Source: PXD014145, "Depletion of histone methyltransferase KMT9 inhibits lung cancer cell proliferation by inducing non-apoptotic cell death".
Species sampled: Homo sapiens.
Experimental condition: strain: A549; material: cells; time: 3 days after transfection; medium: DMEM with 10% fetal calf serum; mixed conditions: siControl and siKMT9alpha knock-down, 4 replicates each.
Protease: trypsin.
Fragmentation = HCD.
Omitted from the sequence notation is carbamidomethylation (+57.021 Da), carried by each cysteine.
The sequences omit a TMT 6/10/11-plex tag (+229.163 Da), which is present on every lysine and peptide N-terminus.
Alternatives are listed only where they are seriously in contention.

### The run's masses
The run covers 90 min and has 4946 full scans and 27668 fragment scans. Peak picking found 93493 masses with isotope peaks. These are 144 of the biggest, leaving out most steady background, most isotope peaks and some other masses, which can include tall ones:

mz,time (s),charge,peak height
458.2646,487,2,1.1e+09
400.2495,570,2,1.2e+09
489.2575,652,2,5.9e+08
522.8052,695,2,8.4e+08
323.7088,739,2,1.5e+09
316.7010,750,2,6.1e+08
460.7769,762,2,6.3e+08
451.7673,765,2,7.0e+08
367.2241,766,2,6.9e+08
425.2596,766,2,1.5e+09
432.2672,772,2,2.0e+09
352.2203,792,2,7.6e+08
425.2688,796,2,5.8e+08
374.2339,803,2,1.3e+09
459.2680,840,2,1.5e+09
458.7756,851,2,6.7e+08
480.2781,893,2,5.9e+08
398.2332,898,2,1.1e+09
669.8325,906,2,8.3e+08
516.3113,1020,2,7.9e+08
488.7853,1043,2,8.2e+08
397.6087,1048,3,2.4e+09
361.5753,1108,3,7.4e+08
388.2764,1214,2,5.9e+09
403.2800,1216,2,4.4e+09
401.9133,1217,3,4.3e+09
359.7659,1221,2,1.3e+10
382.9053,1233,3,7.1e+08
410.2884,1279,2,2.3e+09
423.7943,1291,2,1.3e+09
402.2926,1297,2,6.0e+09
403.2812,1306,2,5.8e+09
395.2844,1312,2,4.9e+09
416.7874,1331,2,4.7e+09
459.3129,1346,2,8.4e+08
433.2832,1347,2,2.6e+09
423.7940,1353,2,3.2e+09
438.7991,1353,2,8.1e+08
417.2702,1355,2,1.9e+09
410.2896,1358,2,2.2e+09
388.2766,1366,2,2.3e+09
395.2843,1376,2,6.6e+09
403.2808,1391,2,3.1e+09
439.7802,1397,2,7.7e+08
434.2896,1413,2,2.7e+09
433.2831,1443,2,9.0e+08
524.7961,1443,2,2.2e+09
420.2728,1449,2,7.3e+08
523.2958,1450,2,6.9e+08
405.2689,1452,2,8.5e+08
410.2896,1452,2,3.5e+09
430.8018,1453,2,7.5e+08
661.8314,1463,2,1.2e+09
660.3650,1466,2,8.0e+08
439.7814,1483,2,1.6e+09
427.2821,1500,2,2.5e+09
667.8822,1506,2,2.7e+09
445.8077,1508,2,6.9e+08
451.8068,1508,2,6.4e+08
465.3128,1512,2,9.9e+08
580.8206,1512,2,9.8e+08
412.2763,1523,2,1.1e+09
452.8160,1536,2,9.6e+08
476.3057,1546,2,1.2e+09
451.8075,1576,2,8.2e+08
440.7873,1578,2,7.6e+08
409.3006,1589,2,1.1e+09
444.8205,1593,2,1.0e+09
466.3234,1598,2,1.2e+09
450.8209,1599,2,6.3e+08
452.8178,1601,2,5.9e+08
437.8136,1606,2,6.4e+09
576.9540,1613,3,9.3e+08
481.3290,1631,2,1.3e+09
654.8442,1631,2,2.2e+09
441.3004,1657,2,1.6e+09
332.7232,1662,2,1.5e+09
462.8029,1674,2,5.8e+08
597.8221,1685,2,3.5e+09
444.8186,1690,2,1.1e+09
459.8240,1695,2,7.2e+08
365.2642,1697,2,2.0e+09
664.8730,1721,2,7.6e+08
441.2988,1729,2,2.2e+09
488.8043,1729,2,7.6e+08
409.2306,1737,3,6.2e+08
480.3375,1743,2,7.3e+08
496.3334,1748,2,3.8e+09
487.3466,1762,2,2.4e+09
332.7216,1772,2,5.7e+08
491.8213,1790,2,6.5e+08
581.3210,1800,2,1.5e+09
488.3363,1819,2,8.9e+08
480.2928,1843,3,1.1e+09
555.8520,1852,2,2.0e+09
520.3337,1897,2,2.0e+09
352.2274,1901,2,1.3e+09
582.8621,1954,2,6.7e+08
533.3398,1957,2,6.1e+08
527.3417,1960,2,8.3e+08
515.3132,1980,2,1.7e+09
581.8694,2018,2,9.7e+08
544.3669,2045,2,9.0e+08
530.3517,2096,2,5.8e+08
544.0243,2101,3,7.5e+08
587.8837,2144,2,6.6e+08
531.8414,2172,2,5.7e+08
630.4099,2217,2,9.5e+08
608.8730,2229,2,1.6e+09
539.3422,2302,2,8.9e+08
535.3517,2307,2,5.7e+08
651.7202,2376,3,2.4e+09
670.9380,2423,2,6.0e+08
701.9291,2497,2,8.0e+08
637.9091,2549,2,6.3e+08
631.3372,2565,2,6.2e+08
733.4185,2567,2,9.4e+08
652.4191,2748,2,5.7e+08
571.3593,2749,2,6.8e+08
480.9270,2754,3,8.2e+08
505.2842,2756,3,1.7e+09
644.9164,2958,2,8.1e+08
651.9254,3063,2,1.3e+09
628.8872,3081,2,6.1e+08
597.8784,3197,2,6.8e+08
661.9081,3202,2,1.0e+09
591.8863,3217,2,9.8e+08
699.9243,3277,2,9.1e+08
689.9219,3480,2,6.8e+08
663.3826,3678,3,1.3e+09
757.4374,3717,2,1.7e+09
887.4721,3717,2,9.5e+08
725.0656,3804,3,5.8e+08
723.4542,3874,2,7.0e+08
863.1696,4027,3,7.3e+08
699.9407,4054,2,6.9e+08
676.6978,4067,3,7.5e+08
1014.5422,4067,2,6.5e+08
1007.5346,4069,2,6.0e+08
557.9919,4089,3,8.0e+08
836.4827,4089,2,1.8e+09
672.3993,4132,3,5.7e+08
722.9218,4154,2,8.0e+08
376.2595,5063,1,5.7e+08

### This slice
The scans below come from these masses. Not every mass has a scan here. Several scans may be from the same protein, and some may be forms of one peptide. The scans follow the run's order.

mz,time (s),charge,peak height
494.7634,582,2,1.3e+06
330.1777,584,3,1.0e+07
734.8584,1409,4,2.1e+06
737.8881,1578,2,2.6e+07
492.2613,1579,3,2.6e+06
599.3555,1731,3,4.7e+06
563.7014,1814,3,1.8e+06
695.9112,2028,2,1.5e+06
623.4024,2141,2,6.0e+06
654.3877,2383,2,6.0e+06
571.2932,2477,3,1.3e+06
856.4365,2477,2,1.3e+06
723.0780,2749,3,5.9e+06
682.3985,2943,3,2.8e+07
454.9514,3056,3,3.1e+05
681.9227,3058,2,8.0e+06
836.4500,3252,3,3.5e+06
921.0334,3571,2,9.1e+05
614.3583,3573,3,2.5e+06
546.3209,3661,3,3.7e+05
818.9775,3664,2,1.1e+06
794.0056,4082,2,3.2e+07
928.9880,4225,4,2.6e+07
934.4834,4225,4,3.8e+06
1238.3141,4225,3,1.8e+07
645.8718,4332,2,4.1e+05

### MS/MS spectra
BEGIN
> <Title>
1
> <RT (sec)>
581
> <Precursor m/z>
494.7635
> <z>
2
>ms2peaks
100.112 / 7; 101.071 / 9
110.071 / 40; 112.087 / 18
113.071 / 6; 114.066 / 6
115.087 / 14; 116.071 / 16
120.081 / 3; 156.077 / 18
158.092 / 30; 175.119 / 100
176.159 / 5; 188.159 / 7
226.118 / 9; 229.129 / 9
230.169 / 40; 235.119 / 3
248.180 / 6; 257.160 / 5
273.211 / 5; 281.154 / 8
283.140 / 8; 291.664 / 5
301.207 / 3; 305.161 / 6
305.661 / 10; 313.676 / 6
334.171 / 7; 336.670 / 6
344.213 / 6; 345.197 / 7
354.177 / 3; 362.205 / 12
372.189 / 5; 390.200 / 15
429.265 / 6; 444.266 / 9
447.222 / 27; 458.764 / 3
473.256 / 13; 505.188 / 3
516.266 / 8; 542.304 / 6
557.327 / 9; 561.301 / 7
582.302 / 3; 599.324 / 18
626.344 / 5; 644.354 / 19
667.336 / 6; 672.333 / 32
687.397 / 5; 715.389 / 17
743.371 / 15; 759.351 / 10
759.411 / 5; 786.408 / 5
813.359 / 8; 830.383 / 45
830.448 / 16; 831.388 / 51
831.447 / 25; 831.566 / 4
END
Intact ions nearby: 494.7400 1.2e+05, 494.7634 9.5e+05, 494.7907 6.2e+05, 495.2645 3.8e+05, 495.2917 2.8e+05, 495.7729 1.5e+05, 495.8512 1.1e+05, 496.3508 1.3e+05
Best hit: CGPQAAR (confidence 95%)
Source protein: Protein O-mannosyl-transferase 2 (POMT2, Q9UKY4)
Peak annotations: 175.12: y1, 542.30: y5, 599.32: y6, 390.20: b1, 447.22: b2, 672.33: b4, 743.37: b5, 158.09: y1-17, 229.13: y2-17, 582.30: y6-17, 362.21: a1, 283.14: int(GPQ), 354.18: int(GPQA), 101.07: immonium Q, 112.09: immonium R-17, 230.17: intact tag

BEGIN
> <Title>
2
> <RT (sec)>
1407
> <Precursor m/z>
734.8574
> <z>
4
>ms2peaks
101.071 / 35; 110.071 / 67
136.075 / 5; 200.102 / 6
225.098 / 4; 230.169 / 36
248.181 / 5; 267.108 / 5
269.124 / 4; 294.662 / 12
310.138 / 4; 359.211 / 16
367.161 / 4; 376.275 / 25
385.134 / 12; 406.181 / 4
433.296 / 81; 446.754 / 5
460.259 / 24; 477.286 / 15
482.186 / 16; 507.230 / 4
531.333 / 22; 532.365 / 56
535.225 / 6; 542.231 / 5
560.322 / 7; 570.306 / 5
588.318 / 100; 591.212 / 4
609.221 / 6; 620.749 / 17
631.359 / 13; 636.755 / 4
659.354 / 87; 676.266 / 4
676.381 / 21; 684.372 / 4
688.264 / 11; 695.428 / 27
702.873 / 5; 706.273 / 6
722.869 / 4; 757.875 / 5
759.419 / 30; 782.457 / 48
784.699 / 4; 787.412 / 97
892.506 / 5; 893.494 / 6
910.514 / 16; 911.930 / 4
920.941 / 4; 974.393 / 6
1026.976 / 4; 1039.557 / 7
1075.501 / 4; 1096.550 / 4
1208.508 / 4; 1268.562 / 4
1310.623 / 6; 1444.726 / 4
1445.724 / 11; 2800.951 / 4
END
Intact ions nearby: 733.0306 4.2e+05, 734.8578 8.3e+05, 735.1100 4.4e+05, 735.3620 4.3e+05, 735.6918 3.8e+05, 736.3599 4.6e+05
Best hit: ETQAQPPDGDHSPGNHEQSYVGK (confidence 99%)
Source protein: Peroxisomal membrane protein PEX16 (PEX16, Q9Y5Y5)
Peak annotations: 376.28: y1, 433.30: y2, 532.37: y3, 695.43: y4, 782.46: y5, 910.51: y6, 1039.56: y7, 1444.73: y11, 722.87: y11^2, 920.94: y15^2, 1026.98: y17^2, 1075.50: y18^2, 359.21: b1, 460.26: b2, 588.32: b3, 659.35: b4, 787.41: b5, 1096.55: b8, 892.51: y6-18, 893.49: y6-17, 446.75: y6-18^2, 757.88: y12-17^2, 911.93: y15-18^2, 570.31: b3-18, 560.32: a3, 631.36: a4, 759.42: a5, 200.10: int(QA), 225.10: int(HS), 267.11: int(HE), 269.12: int(PGN), 310.14: int(PPD), 367.16: int(PPDG), 385.13: int(PDGD), 406.18: int(PGNH), 482.19: int(PPDGD), 535.23: int(PGNHE), 609.22: int(PDGDHS), 101.07: immonium Q, 110.07: immonium H, 136.08: immonium Y, 230.17: intact tag

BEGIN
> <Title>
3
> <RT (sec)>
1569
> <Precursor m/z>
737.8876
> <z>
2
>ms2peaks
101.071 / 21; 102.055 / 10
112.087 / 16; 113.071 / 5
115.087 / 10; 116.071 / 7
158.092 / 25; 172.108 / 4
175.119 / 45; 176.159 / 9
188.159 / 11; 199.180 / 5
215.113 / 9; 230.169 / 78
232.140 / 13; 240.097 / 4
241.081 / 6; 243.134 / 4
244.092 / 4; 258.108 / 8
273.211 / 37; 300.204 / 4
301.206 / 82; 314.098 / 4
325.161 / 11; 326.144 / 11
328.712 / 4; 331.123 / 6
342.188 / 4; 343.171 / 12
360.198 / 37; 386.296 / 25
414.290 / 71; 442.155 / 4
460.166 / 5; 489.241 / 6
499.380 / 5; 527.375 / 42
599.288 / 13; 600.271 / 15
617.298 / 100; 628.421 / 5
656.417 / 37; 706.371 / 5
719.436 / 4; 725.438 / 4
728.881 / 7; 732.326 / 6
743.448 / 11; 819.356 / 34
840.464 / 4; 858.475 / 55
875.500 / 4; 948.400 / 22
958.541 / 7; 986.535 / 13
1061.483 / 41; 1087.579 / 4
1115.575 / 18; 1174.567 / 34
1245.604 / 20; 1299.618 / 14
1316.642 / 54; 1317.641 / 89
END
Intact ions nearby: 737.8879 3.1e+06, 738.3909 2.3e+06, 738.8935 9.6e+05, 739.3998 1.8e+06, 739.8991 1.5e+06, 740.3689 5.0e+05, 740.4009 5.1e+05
Best hit: AIIESDQEQGR (confidence 99%)
Source protein: Secernin-1 (SCRN1, Q12765)
Peak annotations: 175.12: y1, 232.14: y2, 360.20: y3, 489.24: y4, 617.30: y5, 732.33: y6, 819.36: y7, 948.40: y8, 1061.48: y9, 1174.57: y10, 301.21: b1, 414.29: b2, 527.38: b3, 656.42: b4, 743.45: b5, 858.48: b6, 986.54: b7, 1115.58: b8, 158.09: y1-17, 215.11: y2-17, 342.19: y3-18, 343.17: y3-17, 599.29: y5-18, 600.27: y5-17, 725.44: b5-18, 840.46: b6-18, 273.21: a1, 386.30: a2, 499.38: a3, 628.42: a4, 958.54: a7, 1087.58: a8, 728.88: precursor-18^2, 240.10: int(QE-18), 243.13: int(IE), 244.09: int(DQ), 258.11: int(QE), 331.12: int(SDQ), 460.17: int(ESDQ), 101.07: immonium Q, 102.06: immonium E, 112.09: immonium R-17, 230.17: intact tag

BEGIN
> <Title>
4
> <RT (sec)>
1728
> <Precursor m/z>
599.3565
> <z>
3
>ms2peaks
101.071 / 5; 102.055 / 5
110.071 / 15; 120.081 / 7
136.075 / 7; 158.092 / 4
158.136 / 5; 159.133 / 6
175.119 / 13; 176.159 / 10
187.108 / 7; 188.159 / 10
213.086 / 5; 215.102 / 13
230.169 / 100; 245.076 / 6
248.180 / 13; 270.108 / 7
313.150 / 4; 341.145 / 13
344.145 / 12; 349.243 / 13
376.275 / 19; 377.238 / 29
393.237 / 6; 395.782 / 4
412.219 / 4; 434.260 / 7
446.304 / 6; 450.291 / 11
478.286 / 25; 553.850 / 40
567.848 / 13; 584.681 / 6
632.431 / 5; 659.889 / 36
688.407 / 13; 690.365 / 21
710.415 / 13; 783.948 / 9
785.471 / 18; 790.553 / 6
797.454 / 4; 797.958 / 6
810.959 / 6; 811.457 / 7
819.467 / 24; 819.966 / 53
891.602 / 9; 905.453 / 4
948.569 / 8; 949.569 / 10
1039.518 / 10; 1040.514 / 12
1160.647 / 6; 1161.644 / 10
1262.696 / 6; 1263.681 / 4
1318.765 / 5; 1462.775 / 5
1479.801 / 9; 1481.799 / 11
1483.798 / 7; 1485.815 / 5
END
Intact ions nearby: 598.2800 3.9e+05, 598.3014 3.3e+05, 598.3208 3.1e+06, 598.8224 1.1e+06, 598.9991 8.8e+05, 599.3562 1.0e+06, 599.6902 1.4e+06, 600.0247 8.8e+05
Best hit: FTPDSQTGKK (confidence 99%)
Source protein: Pre-mRNA-splicing regulator WTAP (WTAP, Q15007)
Peak annotations: 376.28: y1, 790.55: y3, 395.78: y3^2, 891.60: y4, 446.30: y4^2, 553.85: y6^2, 1318.77: y8, 659.89: y8^2, 710.42: y9^2, 377.24: b1, 478.29: b2, 690.37: b4, 905.45: b6, 349.24: a1, 450.29: a2, 101.07: immonium Q, 120.08: immonium F, 230.17: intact tag

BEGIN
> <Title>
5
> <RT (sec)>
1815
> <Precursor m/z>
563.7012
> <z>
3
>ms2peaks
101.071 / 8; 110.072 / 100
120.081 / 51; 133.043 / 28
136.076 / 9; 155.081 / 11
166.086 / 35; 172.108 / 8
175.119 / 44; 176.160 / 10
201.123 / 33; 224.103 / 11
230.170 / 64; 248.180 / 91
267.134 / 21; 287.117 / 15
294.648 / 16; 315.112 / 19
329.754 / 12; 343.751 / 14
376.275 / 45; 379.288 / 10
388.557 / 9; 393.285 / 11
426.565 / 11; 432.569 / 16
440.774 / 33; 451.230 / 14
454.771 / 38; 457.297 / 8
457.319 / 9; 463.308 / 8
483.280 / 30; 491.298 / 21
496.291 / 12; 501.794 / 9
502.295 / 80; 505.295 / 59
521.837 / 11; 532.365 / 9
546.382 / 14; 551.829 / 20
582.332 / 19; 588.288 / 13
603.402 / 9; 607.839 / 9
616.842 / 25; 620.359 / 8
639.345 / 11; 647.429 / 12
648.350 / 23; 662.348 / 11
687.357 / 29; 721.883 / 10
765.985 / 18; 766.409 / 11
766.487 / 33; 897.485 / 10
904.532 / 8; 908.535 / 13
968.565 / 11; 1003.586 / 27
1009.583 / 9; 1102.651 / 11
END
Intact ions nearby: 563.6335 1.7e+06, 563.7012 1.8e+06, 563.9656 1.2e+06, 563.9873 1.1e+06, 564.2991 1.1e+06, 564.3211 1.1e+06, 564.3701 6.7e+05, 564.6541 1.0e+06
Best hit: KVVQETGIK (confidence 99%)
Source protein: Integrator complex subunit 6 (INTS6, Q9UL03)
Peak annotations: 376.28: y1, 546.38: y3, 647.43: y4, 904.53: y6, 1003.59: y7, 502.30: y7^2, 1102.65: y8, 551.83: y8^2, 343.75: b2^2, 393.29: b3^2, 457.32: b4^2, 521.84: b5^2, 101.07: immonium Q, 230.17: intact tag

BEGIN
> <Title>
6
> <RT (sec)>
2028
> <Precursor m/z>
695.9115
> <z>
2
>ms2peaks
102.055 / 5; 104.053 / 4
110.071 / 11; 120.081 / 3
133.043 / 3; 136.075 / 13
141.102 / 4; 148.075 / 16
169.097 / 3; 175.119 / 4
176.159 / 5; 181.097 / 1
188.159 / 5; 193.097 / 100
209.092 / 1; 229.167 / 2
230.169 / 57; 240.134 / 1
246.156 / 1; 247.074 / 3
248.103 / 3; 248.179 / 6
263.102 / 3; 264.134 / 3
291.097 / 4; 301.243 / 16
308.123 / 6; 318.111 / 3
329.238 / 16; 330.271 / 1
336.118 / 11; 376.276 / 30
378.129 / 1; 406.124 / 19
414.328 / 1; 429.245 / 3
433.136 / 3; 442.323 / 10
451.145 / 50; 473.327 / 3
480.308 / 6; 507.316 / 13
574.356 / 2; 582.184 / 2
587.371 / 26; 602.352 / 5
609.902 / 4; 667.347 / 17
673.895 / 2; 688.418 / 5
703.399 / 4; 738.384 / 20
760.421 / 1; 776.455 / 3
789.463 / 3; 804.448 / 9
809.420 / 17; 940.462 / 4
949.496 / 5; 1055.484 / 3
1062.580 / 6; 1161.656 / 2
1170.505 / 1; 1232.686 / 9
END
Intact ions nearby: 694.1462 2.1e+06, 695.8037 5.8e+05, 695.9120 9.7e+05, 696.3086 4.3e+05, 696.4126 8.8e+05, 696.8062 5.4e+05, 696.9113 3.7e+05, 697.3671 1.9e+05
Best hit: VLCTTPNK (confidence 99%)
Source protein: Motile sperm domain-containing protein 1 (MOSPD1, Q9UJG1)
Peak annotations: 376.28: y1, 587.37: y3, 688.42: y4, 789.46: y5, 949.50: y6, 1062.58: y7, 329.24: b1, 442.32: b2, 602.35: b3, 703.40: b4, 804.45: b5, 301.24: a1, 414.33: a2, 574.36: a3, 776.46: a5, 133.04: immonium C(cam), 230.17: intact tag

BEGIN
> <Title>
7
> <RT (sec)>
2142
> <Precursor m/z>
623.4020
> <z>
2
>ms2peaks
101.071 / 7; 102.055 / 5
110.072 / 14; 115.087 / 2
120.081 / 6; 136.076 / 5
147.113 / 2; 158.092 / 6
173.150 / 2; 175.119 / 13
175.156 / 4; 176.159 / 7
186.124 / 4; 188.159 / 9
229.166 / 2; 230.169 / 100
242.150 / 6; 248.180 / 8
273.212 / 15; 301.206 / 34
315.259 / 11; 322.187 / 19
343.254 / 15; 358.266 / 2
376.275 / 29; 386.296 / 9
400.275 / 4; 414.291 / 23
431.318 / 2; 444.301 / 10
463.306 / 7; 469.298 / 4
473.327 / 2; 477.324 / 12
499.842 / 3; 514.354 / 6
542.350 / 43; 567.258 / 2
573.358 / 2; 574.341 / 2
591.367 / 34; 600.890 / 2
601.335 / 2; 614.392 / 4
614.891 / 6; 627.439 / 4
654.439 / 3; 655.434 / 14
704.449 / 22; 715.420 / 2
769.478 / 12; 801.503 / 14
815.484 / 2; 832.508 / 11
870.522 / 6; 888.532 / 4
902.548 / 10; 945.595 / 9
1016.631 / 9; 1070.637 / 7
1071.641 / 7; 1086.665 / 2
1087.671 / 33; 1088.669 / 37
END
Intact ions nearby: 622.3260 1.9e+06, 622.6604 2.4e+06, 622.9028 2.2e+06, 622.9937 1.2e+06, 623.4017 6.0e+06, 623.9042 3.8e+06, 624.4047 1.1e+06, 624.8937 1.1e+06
Best hit: ALQINTK (confidence 99%)
Source protein: F-actin-uncapping protein LRRC16A (CARMIL1, Q5VZK9)
Peak annotations: 376.28: y1, 477.32: y2, 591.37: y3, 704.45: y4, 832.51: y5, 945.60: y6, 301.21: b1, 414.29: b2, 542.35: b3, 655.43: b4, 769.48: b5, 870.52: b6, 358.27: y1-18, 573.36: y3-18, 574.34: y3-17, 815.48: y5-17, 273.21: a1, 386.30: a2, 514.35: a3, 627.44: a4, 614.39: precursor-18^2, 614.89: precursor-17^2, 242.15: int(LQ), 101.07: immonium Q, 230.17: intact tag

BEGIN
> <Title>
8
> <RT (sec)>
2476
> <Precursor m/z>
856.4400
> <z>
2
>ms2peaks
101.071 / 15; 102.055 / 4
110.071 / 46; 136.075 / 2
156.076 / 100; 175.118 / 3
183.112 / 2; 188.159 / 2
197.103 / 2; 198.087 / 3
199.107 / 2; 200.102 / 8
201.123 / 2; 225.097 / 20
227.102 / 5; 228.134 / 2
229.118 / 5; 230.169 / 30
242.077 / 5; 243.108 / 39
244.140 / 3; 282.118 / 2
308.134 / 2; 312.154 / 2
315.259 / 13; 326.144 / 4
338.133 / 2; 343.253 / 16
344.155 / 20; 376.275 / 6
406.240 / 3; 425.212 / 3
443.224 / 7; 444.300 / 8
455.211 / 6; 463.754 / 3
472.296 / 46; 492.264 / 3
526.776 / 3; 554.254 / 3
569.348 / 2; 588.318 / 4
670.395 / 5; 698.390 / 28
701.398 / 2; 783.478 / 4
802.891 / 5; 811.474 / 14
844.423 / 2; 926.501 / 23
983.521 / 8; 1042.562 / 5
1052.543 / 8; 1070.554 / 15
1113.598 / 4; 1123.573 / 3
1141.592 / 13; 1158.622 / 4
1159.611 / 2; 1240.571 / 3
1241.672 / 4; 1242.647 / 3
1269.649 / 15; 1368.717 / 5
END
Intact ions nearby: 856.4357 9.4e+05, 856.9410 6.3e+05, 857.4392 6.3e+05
Best hit: IEPELDGSAQVTSH (confidence 99%)
Source protein: Glucose-6-phosphate isomerase (GPI, P06744)
Peak annotations: 156.08: y1, 243.11: y2, 344.16: y3, 443.22: y4, 1240.57: y12, 343.25: b1, 472.30: b2, 569.35: b3, 698.39: b4, 811.47: b5, 926.50: b6, 983.52: b7, 1070.55: b8, 1141.59: b9, 1269.65: b10, 1368.72: b11, 225.10: y2-18, 326.14: y3-18, 425.21: y4-18, 554.25: y5-17, 1052.54: b8-18, 1123.57: b9-18, 315.26: a1, 444.30: a2, 670.40: a4, 783.48: a5, 1042.56: a8, 1113.60: a9, 183.11: int(VT-18), 199.11: int(EP-28), 200.10: int(AQ), 201.12: int(VT), 227.10: int(EP), 228.13: int(QV), 229.12: int(LD), 455.21: int(PELD), 101.07: immonium Q, 102.06: immonium E, 110.07: immonium H, 230.17: intact tag

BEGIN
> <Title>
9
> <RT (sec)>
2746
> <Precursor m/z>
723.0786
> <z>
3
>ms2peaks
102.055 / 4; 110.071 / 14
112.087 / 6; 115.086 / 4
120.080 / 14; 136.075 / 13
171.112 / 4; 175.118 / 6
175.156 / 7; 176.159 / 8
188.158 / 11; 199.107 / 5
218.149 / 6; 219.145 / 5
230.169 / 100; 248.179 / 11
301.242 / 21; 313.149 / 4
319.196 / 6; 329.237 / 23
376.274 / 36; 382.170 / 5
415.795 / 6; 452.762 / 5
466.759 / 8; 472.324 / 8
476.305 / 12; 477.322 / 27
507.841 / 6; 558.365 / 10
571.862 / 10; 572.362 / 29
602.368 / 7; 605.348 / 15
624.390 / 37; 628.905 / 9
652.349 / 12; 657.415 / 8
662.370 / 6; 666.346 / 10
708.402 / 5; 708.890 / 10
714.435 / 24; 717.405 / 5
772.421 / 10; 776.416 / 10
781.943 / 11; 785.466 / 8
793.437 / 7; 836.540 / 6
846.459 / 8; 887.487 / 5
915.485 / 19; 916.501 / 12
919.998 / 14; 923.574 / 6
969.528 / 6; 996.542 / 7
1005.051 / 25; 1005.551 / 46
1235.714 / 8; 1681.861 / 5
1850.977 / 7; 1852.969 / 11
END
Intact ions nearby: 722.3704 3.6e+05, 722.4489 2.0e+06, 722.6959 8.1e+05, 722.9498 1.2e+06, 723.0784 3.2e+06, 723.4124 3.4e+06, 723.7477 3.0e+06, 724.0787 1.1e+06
Best hit: VFEGNRPTNSIVFTK (confidence 99%)
Source protein: Glucose-6-phosphate isomerase (GPI, P06744)
Peak annotations: 376.27: y1, 477.32: y2, 624.39: y3, 836.54: y5, 923.57: y6, 1235.71: y9, 781.94: y12^2, 846.46: y13^2, 920.00: y14^2, 329.24: b1, 476.31: b2, 605.35: b3, 662.37: b4, 776.42: b5, 466.76: b6^2, 666.35: b10^2, 772.42: b12^2, 915.49: b6-17, 301.24: a1, 717.41: precursor-17^3, 313.15: int(PTN), 102.06: immonium E, 112.09: immonium R-17, 120.08: immonium F, 230.17: intact tag

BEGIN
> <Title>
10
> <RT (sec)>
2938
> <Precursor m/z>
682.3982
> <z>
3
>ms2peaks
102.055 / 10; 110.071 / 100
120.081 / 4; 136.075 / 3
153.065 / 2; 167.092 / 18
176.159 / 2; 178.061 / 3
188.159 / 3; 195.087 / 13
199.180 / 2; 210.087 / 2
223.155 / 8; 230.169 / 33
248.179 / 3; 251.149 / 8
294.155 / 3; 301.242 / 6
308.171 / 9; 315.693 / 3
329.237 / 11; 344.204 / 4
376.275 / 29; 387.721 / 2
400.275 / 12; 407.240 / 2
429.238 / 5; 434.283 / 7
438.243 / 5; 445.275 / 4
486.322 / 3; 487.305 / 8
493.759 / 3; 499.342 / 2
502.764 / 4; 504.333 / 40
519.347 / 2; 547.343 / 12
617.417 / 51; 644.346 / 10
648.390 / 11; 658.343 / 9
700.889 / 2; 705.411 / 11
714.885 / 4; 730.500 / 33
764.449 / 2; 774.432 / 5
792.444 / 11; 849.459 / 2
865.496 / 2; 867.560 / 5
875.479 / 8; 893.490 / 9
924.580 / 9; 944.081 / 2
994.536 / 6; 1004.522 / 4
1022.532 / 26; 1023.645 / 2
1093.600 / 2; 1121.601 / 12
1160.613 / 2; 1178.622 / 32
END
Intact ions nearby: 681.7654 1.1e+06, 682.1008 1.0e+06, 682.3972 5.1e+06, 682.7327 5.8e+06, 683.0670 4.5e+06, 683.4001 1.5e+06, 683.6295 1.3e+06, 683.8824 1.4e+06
Best hit: VAFTGSTEVGHLIQK (confidence 99%)
Source protein: Aldehyde dehydrogenase X, mitochondrial (ALDH1B1, P30837)
Peak annotations: 376.28: y1, 504.33: y2, 617.42: y3, 730.50: y4, 867.56: y5, 434.28: y5^2, 924.58: y6, 1023.65: y7, 329.24: b1, 400.28: b2, 547.34: b3, 648.39: b4, 705.41: b5, 792.44: b6, 893.49: b7, 1022.53: b8, 1121.60: b9, 1178.62: b10, 658.34: b11^2, 714.89: b12^2, 486.32: y2-18, 487.31: y2-17, 774.43: b6-18, 875.48: b7-18, 1004.52: b8-18, 1160.61: b10-18, 301.24: a1, 519.35: a3, 764.45: a6, 865.50: a7, 994.54: a8, 1093.60: a9, 167.09: int(GH-28), 195.09: int(GH), 223.16: int(HL-28), 251.15: int(HL), 294.16: int(VGH), 308.17: int(GHL), 407.24: int(VGHL), 102.06: immonium E, 110.07: immonium H, 120.08: immonium F, 230.17: intact tag

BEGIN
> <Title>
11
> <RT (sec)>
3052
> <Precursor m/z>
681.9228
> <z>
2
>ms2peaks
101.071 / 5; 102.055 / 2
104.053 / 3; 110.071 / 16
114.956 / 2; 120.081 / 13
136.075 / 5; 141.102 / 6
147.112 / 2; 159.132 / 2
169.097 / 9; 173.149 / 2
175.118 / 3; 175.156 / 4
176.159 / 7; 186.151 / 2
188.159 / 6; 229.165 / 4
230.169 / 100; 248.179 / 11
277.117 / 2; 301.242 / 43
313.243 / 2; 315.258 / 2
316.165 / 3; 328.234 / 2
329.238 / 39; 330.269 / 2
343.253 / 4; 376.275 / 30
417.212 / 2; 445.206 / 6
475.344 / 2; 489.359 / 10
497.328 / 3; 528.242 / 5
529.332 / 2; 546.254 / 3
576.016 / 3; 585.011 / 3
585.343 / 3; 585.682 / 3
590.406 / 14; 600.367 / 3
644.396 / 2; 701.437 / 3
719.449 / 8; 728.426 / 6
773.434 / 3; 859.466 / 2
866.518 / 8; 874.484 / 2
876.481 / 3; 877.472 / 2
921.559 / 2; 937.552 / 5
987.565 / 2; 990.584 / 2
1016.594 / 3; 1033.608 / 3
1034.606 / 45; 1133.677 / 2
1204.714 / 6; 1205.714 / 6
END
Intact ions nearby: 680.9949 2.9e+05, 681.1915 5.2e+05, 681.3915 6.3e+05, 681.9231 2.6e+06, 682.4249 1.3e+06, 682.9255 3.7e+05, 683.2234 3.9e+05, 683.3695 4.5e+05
Best hit: VPAFETLK (confidence 99%)
Source protein: FAD-dependent oxidoreductase domain-containing protein 1 (FOXRED1, Q96CU9)
Peak annotations: 376.28: y1, 489.36: y2, 590.41: y3, 719.45: y4, 866.52: y5, 937.55: y6, 1034.61: y7, 329.24: b1, 497.33: b3, 644.40: b4, 773.43: b5, 874.48: b6, 987.57: b7, 701.44: y4-18, 1016.59: y7-18, 301.24: a1, 141.10: int(PA-28), 169.10: int(PA), 277.12: int(FE), 316.17: int(PAF), 445.21: int(PAFE), 546.25: int(PAFET), 102.06: immonium E, 120.08: immonium F, 230.17: intact tag

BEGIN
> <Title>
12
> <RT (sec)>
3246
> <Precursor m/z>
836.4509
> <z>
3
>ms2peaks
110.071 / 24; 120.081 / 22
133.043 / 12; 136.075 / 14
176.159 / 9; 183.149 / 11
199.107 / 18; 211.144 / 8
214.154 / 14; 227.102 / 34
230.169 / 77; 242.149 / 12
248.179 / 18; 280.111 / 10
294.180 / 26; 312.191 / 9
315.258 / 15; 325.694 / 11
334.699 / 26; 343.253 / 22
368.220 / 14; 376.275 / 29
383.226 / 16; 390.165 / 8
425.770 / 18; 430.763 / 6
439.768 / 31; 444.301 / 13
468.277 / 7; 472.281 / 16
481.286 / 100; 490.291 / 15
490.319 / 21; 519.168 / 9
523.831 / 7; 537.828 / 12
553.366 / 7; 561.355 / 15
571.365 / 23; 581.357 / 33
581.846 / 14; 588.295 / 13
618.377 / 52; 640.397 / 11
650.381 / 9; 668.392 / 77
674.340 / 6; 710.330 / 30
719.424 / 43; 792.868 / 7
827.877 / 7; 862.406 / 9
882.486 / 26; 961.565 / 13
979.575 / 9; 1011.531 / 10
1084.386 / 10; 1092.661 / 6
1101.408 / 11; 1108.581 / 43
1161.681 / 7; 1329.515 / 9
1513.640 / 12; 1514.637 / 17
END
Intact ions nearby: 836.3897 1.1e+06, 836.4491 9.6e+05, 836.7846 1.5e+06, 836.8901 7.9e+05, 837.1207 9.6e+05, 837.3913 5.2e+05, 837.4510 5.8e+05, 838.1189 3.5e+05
Best hit: ITHSPLTICFPEYTGANK (confidence 99%)
Source protein: Guanine nucleotide-binding protein G(i) subunit alpha-2 (GNAI2, P04899)
Peak annotations: 376.28: y1, 490.32: y2, 561.36: y3, 618.38: y4, 719.42: y5, 882.49: y6, 1011.53: y7, 1108.58: y8, 343.25: b1, 444.30: b2, 581.36: b3, 668.39: b4, 334.70: b4^2, 383.23: b5^2, 439.77: b6^2, 979.58: b7, 490.29: b7^2, 1092.66: b8, 650.38: b4-18, 325.69: b4-18^2, 430.76: b6-18^2, 961.57: b7-18, 481.29: b7-18^2, 537.83: b8-18^2, 315.26: a1, 553.37: a3, 640.40: a4, 183.15: int(PL-28), 199.11: int(PE-28), 211.14: int(PL), 227.10: int(PE), 294.18: int(PLT-18), 312.19: int(PLT), 390.17: int(PEY), 110.07: immonium H, 120.08: immonium F, 133.04: immonium C(cam), 136.08: immonium Y, 230.17: intact tag

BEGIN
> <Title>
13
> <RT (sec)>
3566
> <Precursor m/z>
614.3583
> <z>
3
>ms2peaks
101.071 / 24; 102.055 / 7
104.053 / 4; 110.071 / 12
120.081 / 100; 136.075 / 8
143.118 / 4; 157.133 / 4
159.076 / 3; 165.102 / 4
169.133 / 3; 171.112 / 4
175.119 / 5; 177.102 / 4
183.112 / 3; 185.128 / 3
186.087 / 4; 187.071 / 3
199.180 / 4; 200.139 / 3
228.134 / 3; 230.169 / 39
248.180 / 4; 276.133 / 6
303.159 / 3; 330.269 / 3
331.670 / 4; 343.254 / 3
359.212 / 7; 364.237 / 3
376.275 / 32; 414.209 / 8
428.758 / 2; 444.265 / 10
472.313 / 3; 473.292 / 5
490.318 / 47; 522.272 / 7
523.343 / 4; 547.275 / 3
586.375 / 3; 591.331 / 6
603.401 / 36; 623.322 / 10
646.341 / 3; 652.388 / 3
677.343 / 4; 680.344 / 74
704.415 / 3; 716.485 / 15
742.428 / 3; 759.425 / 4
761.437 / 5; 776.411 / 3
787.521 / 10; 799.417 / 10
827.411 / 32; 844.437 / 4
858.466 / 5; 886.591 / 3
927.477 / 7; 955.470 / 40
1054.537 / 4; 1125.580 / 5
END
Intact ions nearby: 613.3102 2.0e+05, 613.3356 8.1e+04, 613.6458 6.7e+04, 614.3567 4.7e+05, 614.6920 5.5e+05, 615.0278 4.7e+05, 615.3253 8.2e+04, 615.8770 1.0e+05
Best hit: EYTGFQVALLNK (confidence 99%)
Source protein: Integrator complex subunit 6 (INTS6, Q9UL03)
Peak annotations: 376.28: y1, 490.32: y2, 603.40: y3, 716.49: y4, 787.52: y5, 886.59: y6, 359.21: b1, 522.27: b2, 623.32: b3, 680.34: b4, 827.41: b5, 955.47: b6, 1054.54: b7, 1125.58: b8, 473.29: y2-17, 586.38: y3-17, 799.42: a5, 927.48: a6, 143.12: int(VA-28), 157.13: int(AL-28), 159.08: int(TG), 171.11: int(VA), 185.13: int(AL), 200.14: int(QV-28), 228.13: int(QV), 276.13: int(FQ), 101.07: immonium Q, 102.06: immonium E, 120.08: immonium F, 136.08: immonium Y, 230.17: intact tag

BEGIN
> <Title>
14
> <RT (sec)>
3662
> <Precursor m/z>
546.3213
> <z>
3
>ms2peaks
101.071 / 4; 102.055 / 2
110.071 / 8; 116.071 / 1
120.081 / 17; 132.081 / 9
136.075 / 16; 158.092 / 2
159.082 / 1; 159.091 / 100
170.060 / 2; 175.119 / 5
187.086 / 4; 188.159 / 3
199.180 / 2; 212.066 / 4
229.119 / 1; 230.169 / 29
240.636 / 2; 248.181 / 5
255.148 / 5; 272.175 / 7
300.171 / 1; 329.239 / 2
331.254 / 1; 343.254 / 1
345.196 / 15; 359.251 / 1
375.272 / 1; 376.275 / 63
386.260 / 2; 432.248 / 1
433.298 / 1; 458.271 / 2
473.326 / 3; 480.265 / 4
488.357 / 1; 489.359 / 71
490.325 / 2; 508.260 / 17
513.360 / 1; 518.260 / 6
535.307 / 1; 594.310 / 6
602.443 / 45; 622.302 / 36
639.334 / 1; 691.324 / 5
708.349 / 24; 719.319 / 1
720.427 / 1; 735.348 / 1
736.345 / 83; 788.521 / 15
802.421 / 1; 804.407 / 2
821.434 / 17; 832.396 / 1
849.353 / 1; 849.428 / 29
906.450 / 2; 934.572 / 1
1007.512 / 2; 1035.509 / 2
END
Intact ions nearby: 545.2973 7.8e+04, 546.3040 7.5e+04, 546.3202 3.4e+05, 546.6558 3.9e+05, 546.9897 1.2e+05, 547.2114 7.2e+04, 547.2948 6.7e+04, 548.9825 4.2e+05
Best hit: DYNNLWIIK (confidence 99%)
Source protein: Protein O-mannosyl-transferase 2 (POMT2, Q9UKY4)
Peak annotations: 376.28: y1, 489.36: y2, 602.44: y3, 788.52: y4, 345.20: b1, 508.26: b2, 622.30: b3, 736.35: b4, 849.43: b5, 1035.51: b6, 359.25: y1-17, 719.32: b4-17, 832.40: b5-17, 480.27: a2, 594.31: a3, 708.35: a4, 821.43: a5, 1007.51: a6, 272.18: int(LW-28), 300.17: int(LW), 136.08: immonium Y, 159.09: immonium W, 230.17: intact tag

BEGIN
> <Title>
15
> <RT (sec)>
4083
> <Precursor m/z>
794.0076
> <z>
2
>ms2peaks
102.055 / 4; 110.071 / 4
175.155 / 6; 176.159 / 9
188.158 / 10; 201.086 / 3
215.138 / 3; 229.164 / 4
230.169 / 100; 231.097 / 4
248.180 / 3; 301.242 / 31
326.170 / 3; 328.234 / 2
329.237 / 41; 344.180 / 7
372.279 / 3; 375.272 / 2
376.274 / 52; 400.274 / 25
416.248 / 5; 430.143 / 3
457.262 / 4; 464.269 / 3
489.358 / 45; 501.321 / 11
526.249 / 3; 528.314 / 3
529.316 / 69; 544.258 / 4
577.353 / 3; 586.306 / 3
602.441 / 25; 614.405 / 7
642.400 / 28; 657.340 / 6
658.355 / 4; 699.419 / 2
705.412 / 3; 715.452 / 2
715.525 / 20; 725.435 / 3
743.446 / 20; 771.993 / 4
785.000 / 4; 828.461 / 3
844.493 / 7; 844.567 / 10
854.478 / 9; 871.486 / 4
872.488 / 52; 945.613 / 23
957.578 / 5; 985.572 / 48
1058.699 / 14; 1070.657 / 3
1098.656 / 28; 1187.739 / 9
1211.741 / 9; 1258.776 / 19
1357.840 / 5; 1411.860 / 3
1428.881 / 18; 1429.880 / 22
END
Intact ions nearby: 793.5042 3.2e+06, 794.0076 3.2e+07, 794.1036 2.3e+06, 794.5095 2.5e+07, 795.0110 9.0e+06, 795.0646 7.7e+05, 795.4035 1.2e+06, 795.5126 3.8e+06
Best hit: VAEITELILK (confidence 99%)
Source protein: Exosome complex component RRP45 (EXOSC9, Q06265)
Peak annotations: 376.27: y1, 489.36: y2, 602.44: y3, 715.53: y4, 844.57: y5, 945.61: y6, 1058.70: y7, 1187.74: y8, 1258.78: y9, 329.24: b1, 400.27: b2, 529.32: b3, 642.40: b4, 743.45: b5, 872.49: b6, 985.57: b7, 1098.66: b8, 1211.74: b9, 725.44: b5-18, 854.48: b6-18, 301.24: a1, 372.28: a2, 501.32: a3, 614.41: a4, 715.45: a5, 844.49: a6, 957.58: a7, 1070.66: a8, 785.00: precursor-18^2, 201.09: int(AE), 215.14: int(IT), 231.10: int(TE), 326.17: int(EIT-18), 344.18: int(EIT), 457.26: int(ITEL), 102.06: immonium E, 230.17: intact tag

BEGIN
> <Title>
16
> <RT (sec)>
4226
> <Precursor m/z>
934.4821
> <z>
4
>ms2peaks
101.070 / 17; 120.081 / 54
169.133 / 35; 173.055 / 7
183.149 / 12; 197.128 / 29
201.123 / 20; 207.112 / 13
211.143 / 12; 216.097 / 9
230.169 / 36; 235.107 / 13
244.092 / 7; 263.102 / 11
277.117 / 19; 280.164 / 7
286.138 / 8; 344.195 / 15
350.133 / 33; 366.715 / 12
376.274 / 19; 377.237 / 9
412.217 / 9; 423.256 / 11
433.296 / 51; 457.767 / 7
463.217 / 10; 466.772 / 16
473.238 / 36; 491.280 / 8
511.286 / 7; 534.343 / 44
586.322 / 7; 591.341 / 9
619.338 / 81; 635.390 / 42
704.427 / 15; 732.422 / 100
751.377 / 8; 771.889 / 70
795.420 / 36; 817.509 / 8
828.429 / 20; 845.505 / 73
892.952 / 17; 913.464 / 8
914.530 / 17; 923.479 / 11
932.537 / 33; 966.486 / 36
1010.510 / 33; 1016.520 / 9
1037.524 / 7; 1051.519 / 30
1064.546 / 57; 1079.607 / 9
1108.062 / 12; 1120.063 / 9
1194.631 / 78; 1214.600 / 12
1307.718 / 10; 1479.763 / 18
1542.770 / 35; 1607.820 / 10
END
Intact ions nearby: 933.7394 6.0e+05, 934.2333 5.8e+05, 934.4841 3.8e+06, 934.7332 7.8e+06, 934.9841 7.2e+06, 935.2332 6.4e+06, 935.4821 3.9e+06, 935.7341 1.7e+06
Best hit: no reliable match

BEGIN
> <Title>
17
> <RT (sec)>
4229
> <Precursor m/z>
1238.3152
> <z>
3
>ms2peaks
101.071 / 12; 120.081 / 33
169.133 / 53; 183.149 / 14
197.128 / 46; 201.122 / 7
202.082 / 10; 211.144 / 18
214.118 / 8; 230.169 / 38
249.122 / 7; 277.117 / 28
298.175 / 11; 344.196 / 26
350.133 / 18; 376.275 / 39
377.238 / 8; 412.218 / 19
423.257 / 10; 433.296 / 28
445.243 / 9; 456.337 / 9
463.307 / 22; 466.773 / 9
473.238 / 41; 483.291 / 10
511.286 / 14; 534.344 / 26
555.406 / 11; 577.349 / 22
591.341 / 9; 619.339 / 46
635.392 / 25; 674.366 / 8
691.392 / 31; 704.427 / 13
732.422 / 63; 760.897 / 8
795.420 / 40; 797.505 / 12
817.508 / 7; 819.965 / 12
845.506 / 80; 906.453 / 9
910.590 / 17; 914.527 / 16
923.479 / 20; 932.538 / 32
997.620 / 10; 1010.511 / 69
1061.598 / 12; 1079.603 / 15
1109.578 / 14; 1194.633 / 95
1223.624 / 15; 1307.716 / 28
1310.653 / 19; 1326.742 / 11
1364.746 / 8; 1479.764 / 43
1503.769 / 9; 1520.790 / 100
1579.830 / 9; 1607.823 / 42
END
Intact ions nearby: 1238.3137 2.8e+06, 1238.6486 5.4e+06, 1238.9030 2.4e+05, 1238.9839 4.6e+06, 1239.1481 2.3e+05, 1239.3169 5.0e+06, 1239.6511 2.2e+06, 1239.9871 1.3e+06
Best hit: FGGQLLSFDIGDQPVFEIPLSNVSQCTTGK (confidence 99%)
Source protein: FACT complex subunit SSRP1 (SSRP1, Q08945)
Peak annotations: 376.28: y1, 433.30: y2, 534.34: y3, 635.39: y4, 795.42: y5, 923.48: y6, 1010.51: y7, 1109.58: y8, 1223.62: y9, 1310.65: y10, 1520.79: y12, 760.90: y12^2, 377.24: b1, 619.34: b4, 732.42: b5, 845.51: b6, 932.54: b7, 1079.60: b8, 1194.63: b9, 1307.72: b10, 1364.75: b11, 1479.76: b12, 1607.82: b13, 906.45: y6-17, 1503.77: y12-17, 914.53: b7-18, 1061.60: b8-18, 591.34: a4, 704.43: a5, 817.51: a6, 1579.83: a13, 169.13: int(PV-28), 183.15: int(IP-28), 197.13: int(PV), 201.12: int(LS), 202.08: int(SN), 211.14: int(IP), 214.12: int(NV), 249.12: int(FE-28), 277.12: int(FE), 298.18: int(PLS), 344.20: int(PVF), 350.13: int(SFD), 412.22: int(PLSN), 473.24: int(PVFE), 511.29: int(PLSNV), 101.07: immonium Q, 120.08: immonium F, 230.17: intact tag

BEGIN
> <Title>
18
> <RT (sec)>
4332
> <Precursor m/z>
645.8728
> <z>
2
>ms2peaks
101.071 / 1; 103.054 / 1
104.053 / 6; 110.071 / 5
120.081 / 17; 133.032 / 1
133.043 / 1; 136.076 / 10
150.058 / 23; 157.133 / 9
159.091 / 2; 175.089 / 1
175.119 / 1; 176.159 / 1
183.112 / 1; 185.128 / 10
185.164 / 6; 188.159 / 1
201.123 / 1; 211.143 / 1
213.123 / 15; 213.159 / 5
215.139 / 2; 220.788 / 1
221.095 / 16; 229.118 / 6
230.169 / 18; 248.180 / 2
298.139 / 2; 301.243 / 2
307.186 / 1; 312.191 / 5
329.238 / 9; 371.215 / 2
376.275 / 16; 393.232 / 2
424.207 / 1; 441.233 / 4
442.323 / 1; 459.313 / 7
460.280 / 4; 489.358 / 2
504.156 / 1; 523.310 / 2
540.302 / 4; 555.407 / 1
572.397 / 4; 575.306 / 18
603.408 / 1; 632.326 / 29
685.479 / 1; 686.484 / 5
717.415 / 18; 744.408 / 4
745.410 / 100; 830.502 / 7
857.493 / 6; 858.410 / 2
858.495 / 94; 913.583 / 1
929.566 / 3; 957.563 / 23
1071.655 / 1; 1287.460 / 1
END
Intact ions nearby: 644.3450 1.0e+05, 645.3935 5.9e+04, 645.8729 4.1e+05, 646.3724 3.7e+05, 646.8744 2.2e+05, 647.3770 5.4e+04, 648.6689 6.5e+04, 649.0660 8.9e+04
Best hit: VMDGLLVIAM (confidence 99%)
Source protein: Exosome complex component RRP45 (EXOSC9, Q06265)
Peak annotations: 150.06: y1, 221.10: y2, 329.24: b1, 460.28: b2, 575.31: b3, 632.33: b4, 745.41: b5, 858.50: b6, 957.56: b7, 301.24: a1, 717.42: a5, 830.50: a6, 929.57: a7, 157.13: int(IA-28), 185.13: int(IA), 185.16: int(LV-28), 213.16: int(LV), 104.05: immonium M, 230.17: intact tag

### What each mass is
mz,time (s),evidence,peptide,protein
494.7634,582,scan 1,CGPQAAR,POMT2
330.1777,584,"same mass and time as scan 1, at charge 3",CGPQAAR,POMT2
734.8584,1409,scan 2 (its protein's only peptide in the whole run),ETQAQPPDGDHSPGNHEQSYVGK,PEX16 (rests on one peptide)
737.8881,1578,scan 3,AIIESDQEQGR,SCRN1
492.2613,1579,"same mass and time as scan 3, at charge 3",AIIESDQEQGR,SCRN1
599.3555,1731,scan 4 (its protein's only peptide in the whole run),FTPDSQTGKK,WTAP (rests on one peptide)
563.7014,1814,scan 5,KVVQETGIK,INTS6
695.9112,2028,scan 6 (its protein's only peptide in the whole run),VLCTTPNK,MOSPD1 (rests on one peptide)
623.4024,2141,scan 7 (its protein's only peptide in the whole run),ALQINTK,CARMIL1 (rests on one peptide)
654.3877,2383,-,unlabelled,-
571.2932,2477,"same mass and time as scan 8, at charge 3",IEPELDGSAQVTSH,GPI
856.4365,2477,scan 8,IEPELDGSAQVTSH,GPI
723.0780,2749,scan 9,VFEGNRPTNSIVFTK,GPI
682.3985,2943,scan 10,VAFTGSTEVGHLIQK,ALDH1B1
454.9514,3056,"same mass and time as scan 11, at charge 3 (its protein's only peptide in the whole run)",VPAFETLK,FOXRED1 (rests on one peptide)
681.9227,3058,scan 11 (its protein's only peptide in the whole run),VPAFETLK,FOXRED1 (rests on one peptide)
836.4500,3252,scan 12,ITHSPLTICFPEYTGANK,GNAI2
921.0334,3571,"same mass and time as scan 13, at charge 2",EYTGFQVALLNK,INTS6
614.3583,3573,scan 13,EYTGFQVALLNK,INTS6
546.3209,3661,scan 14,DYNNLWIIK,POMT2
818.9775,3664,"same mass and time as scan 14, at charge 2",DYNNLWIIK,POMT2
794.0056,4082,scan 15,VAEITELILK,EXOSC9
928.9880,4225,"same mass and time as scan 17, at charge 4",FGGQLLSFDIGDQPVFEIPLSNVSQCTTGK,SSRP1
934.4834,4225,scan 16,unlabelled,-
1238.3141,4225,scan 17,FGGQLLSFDIGDQPVFEIPLSNVSQCTTGK,SSRP1
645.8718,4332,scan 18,VMDGLLVIAM,EXOSC9

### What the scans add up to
- Scans 1 and 14: 2 peptides of Protein O-mannosyl-transferase 2 (POMT2, Q9UKY4). These scans cover residues 21-27 and 380-388 of its 750 residues.
- Scans 5 and 13: 2 peptides of Integrator complex subunit 6 (INTS6, Q9UL03). These scans cover residues 477-485 and 523-534 of its 887 residues.
- Scans 8 and 9: 2 peptides of Glucose-6-phosphate isomerase (GPI, P06744). These scans cover residues 467-481 and 525-538 of its 558 residues.
- Scans 15 and 18: 2 peptides of Exosome complex component RRP45 (EXOSC9, Q06265). These scans cover residues 216-225 and 258-267 of its 439 residues.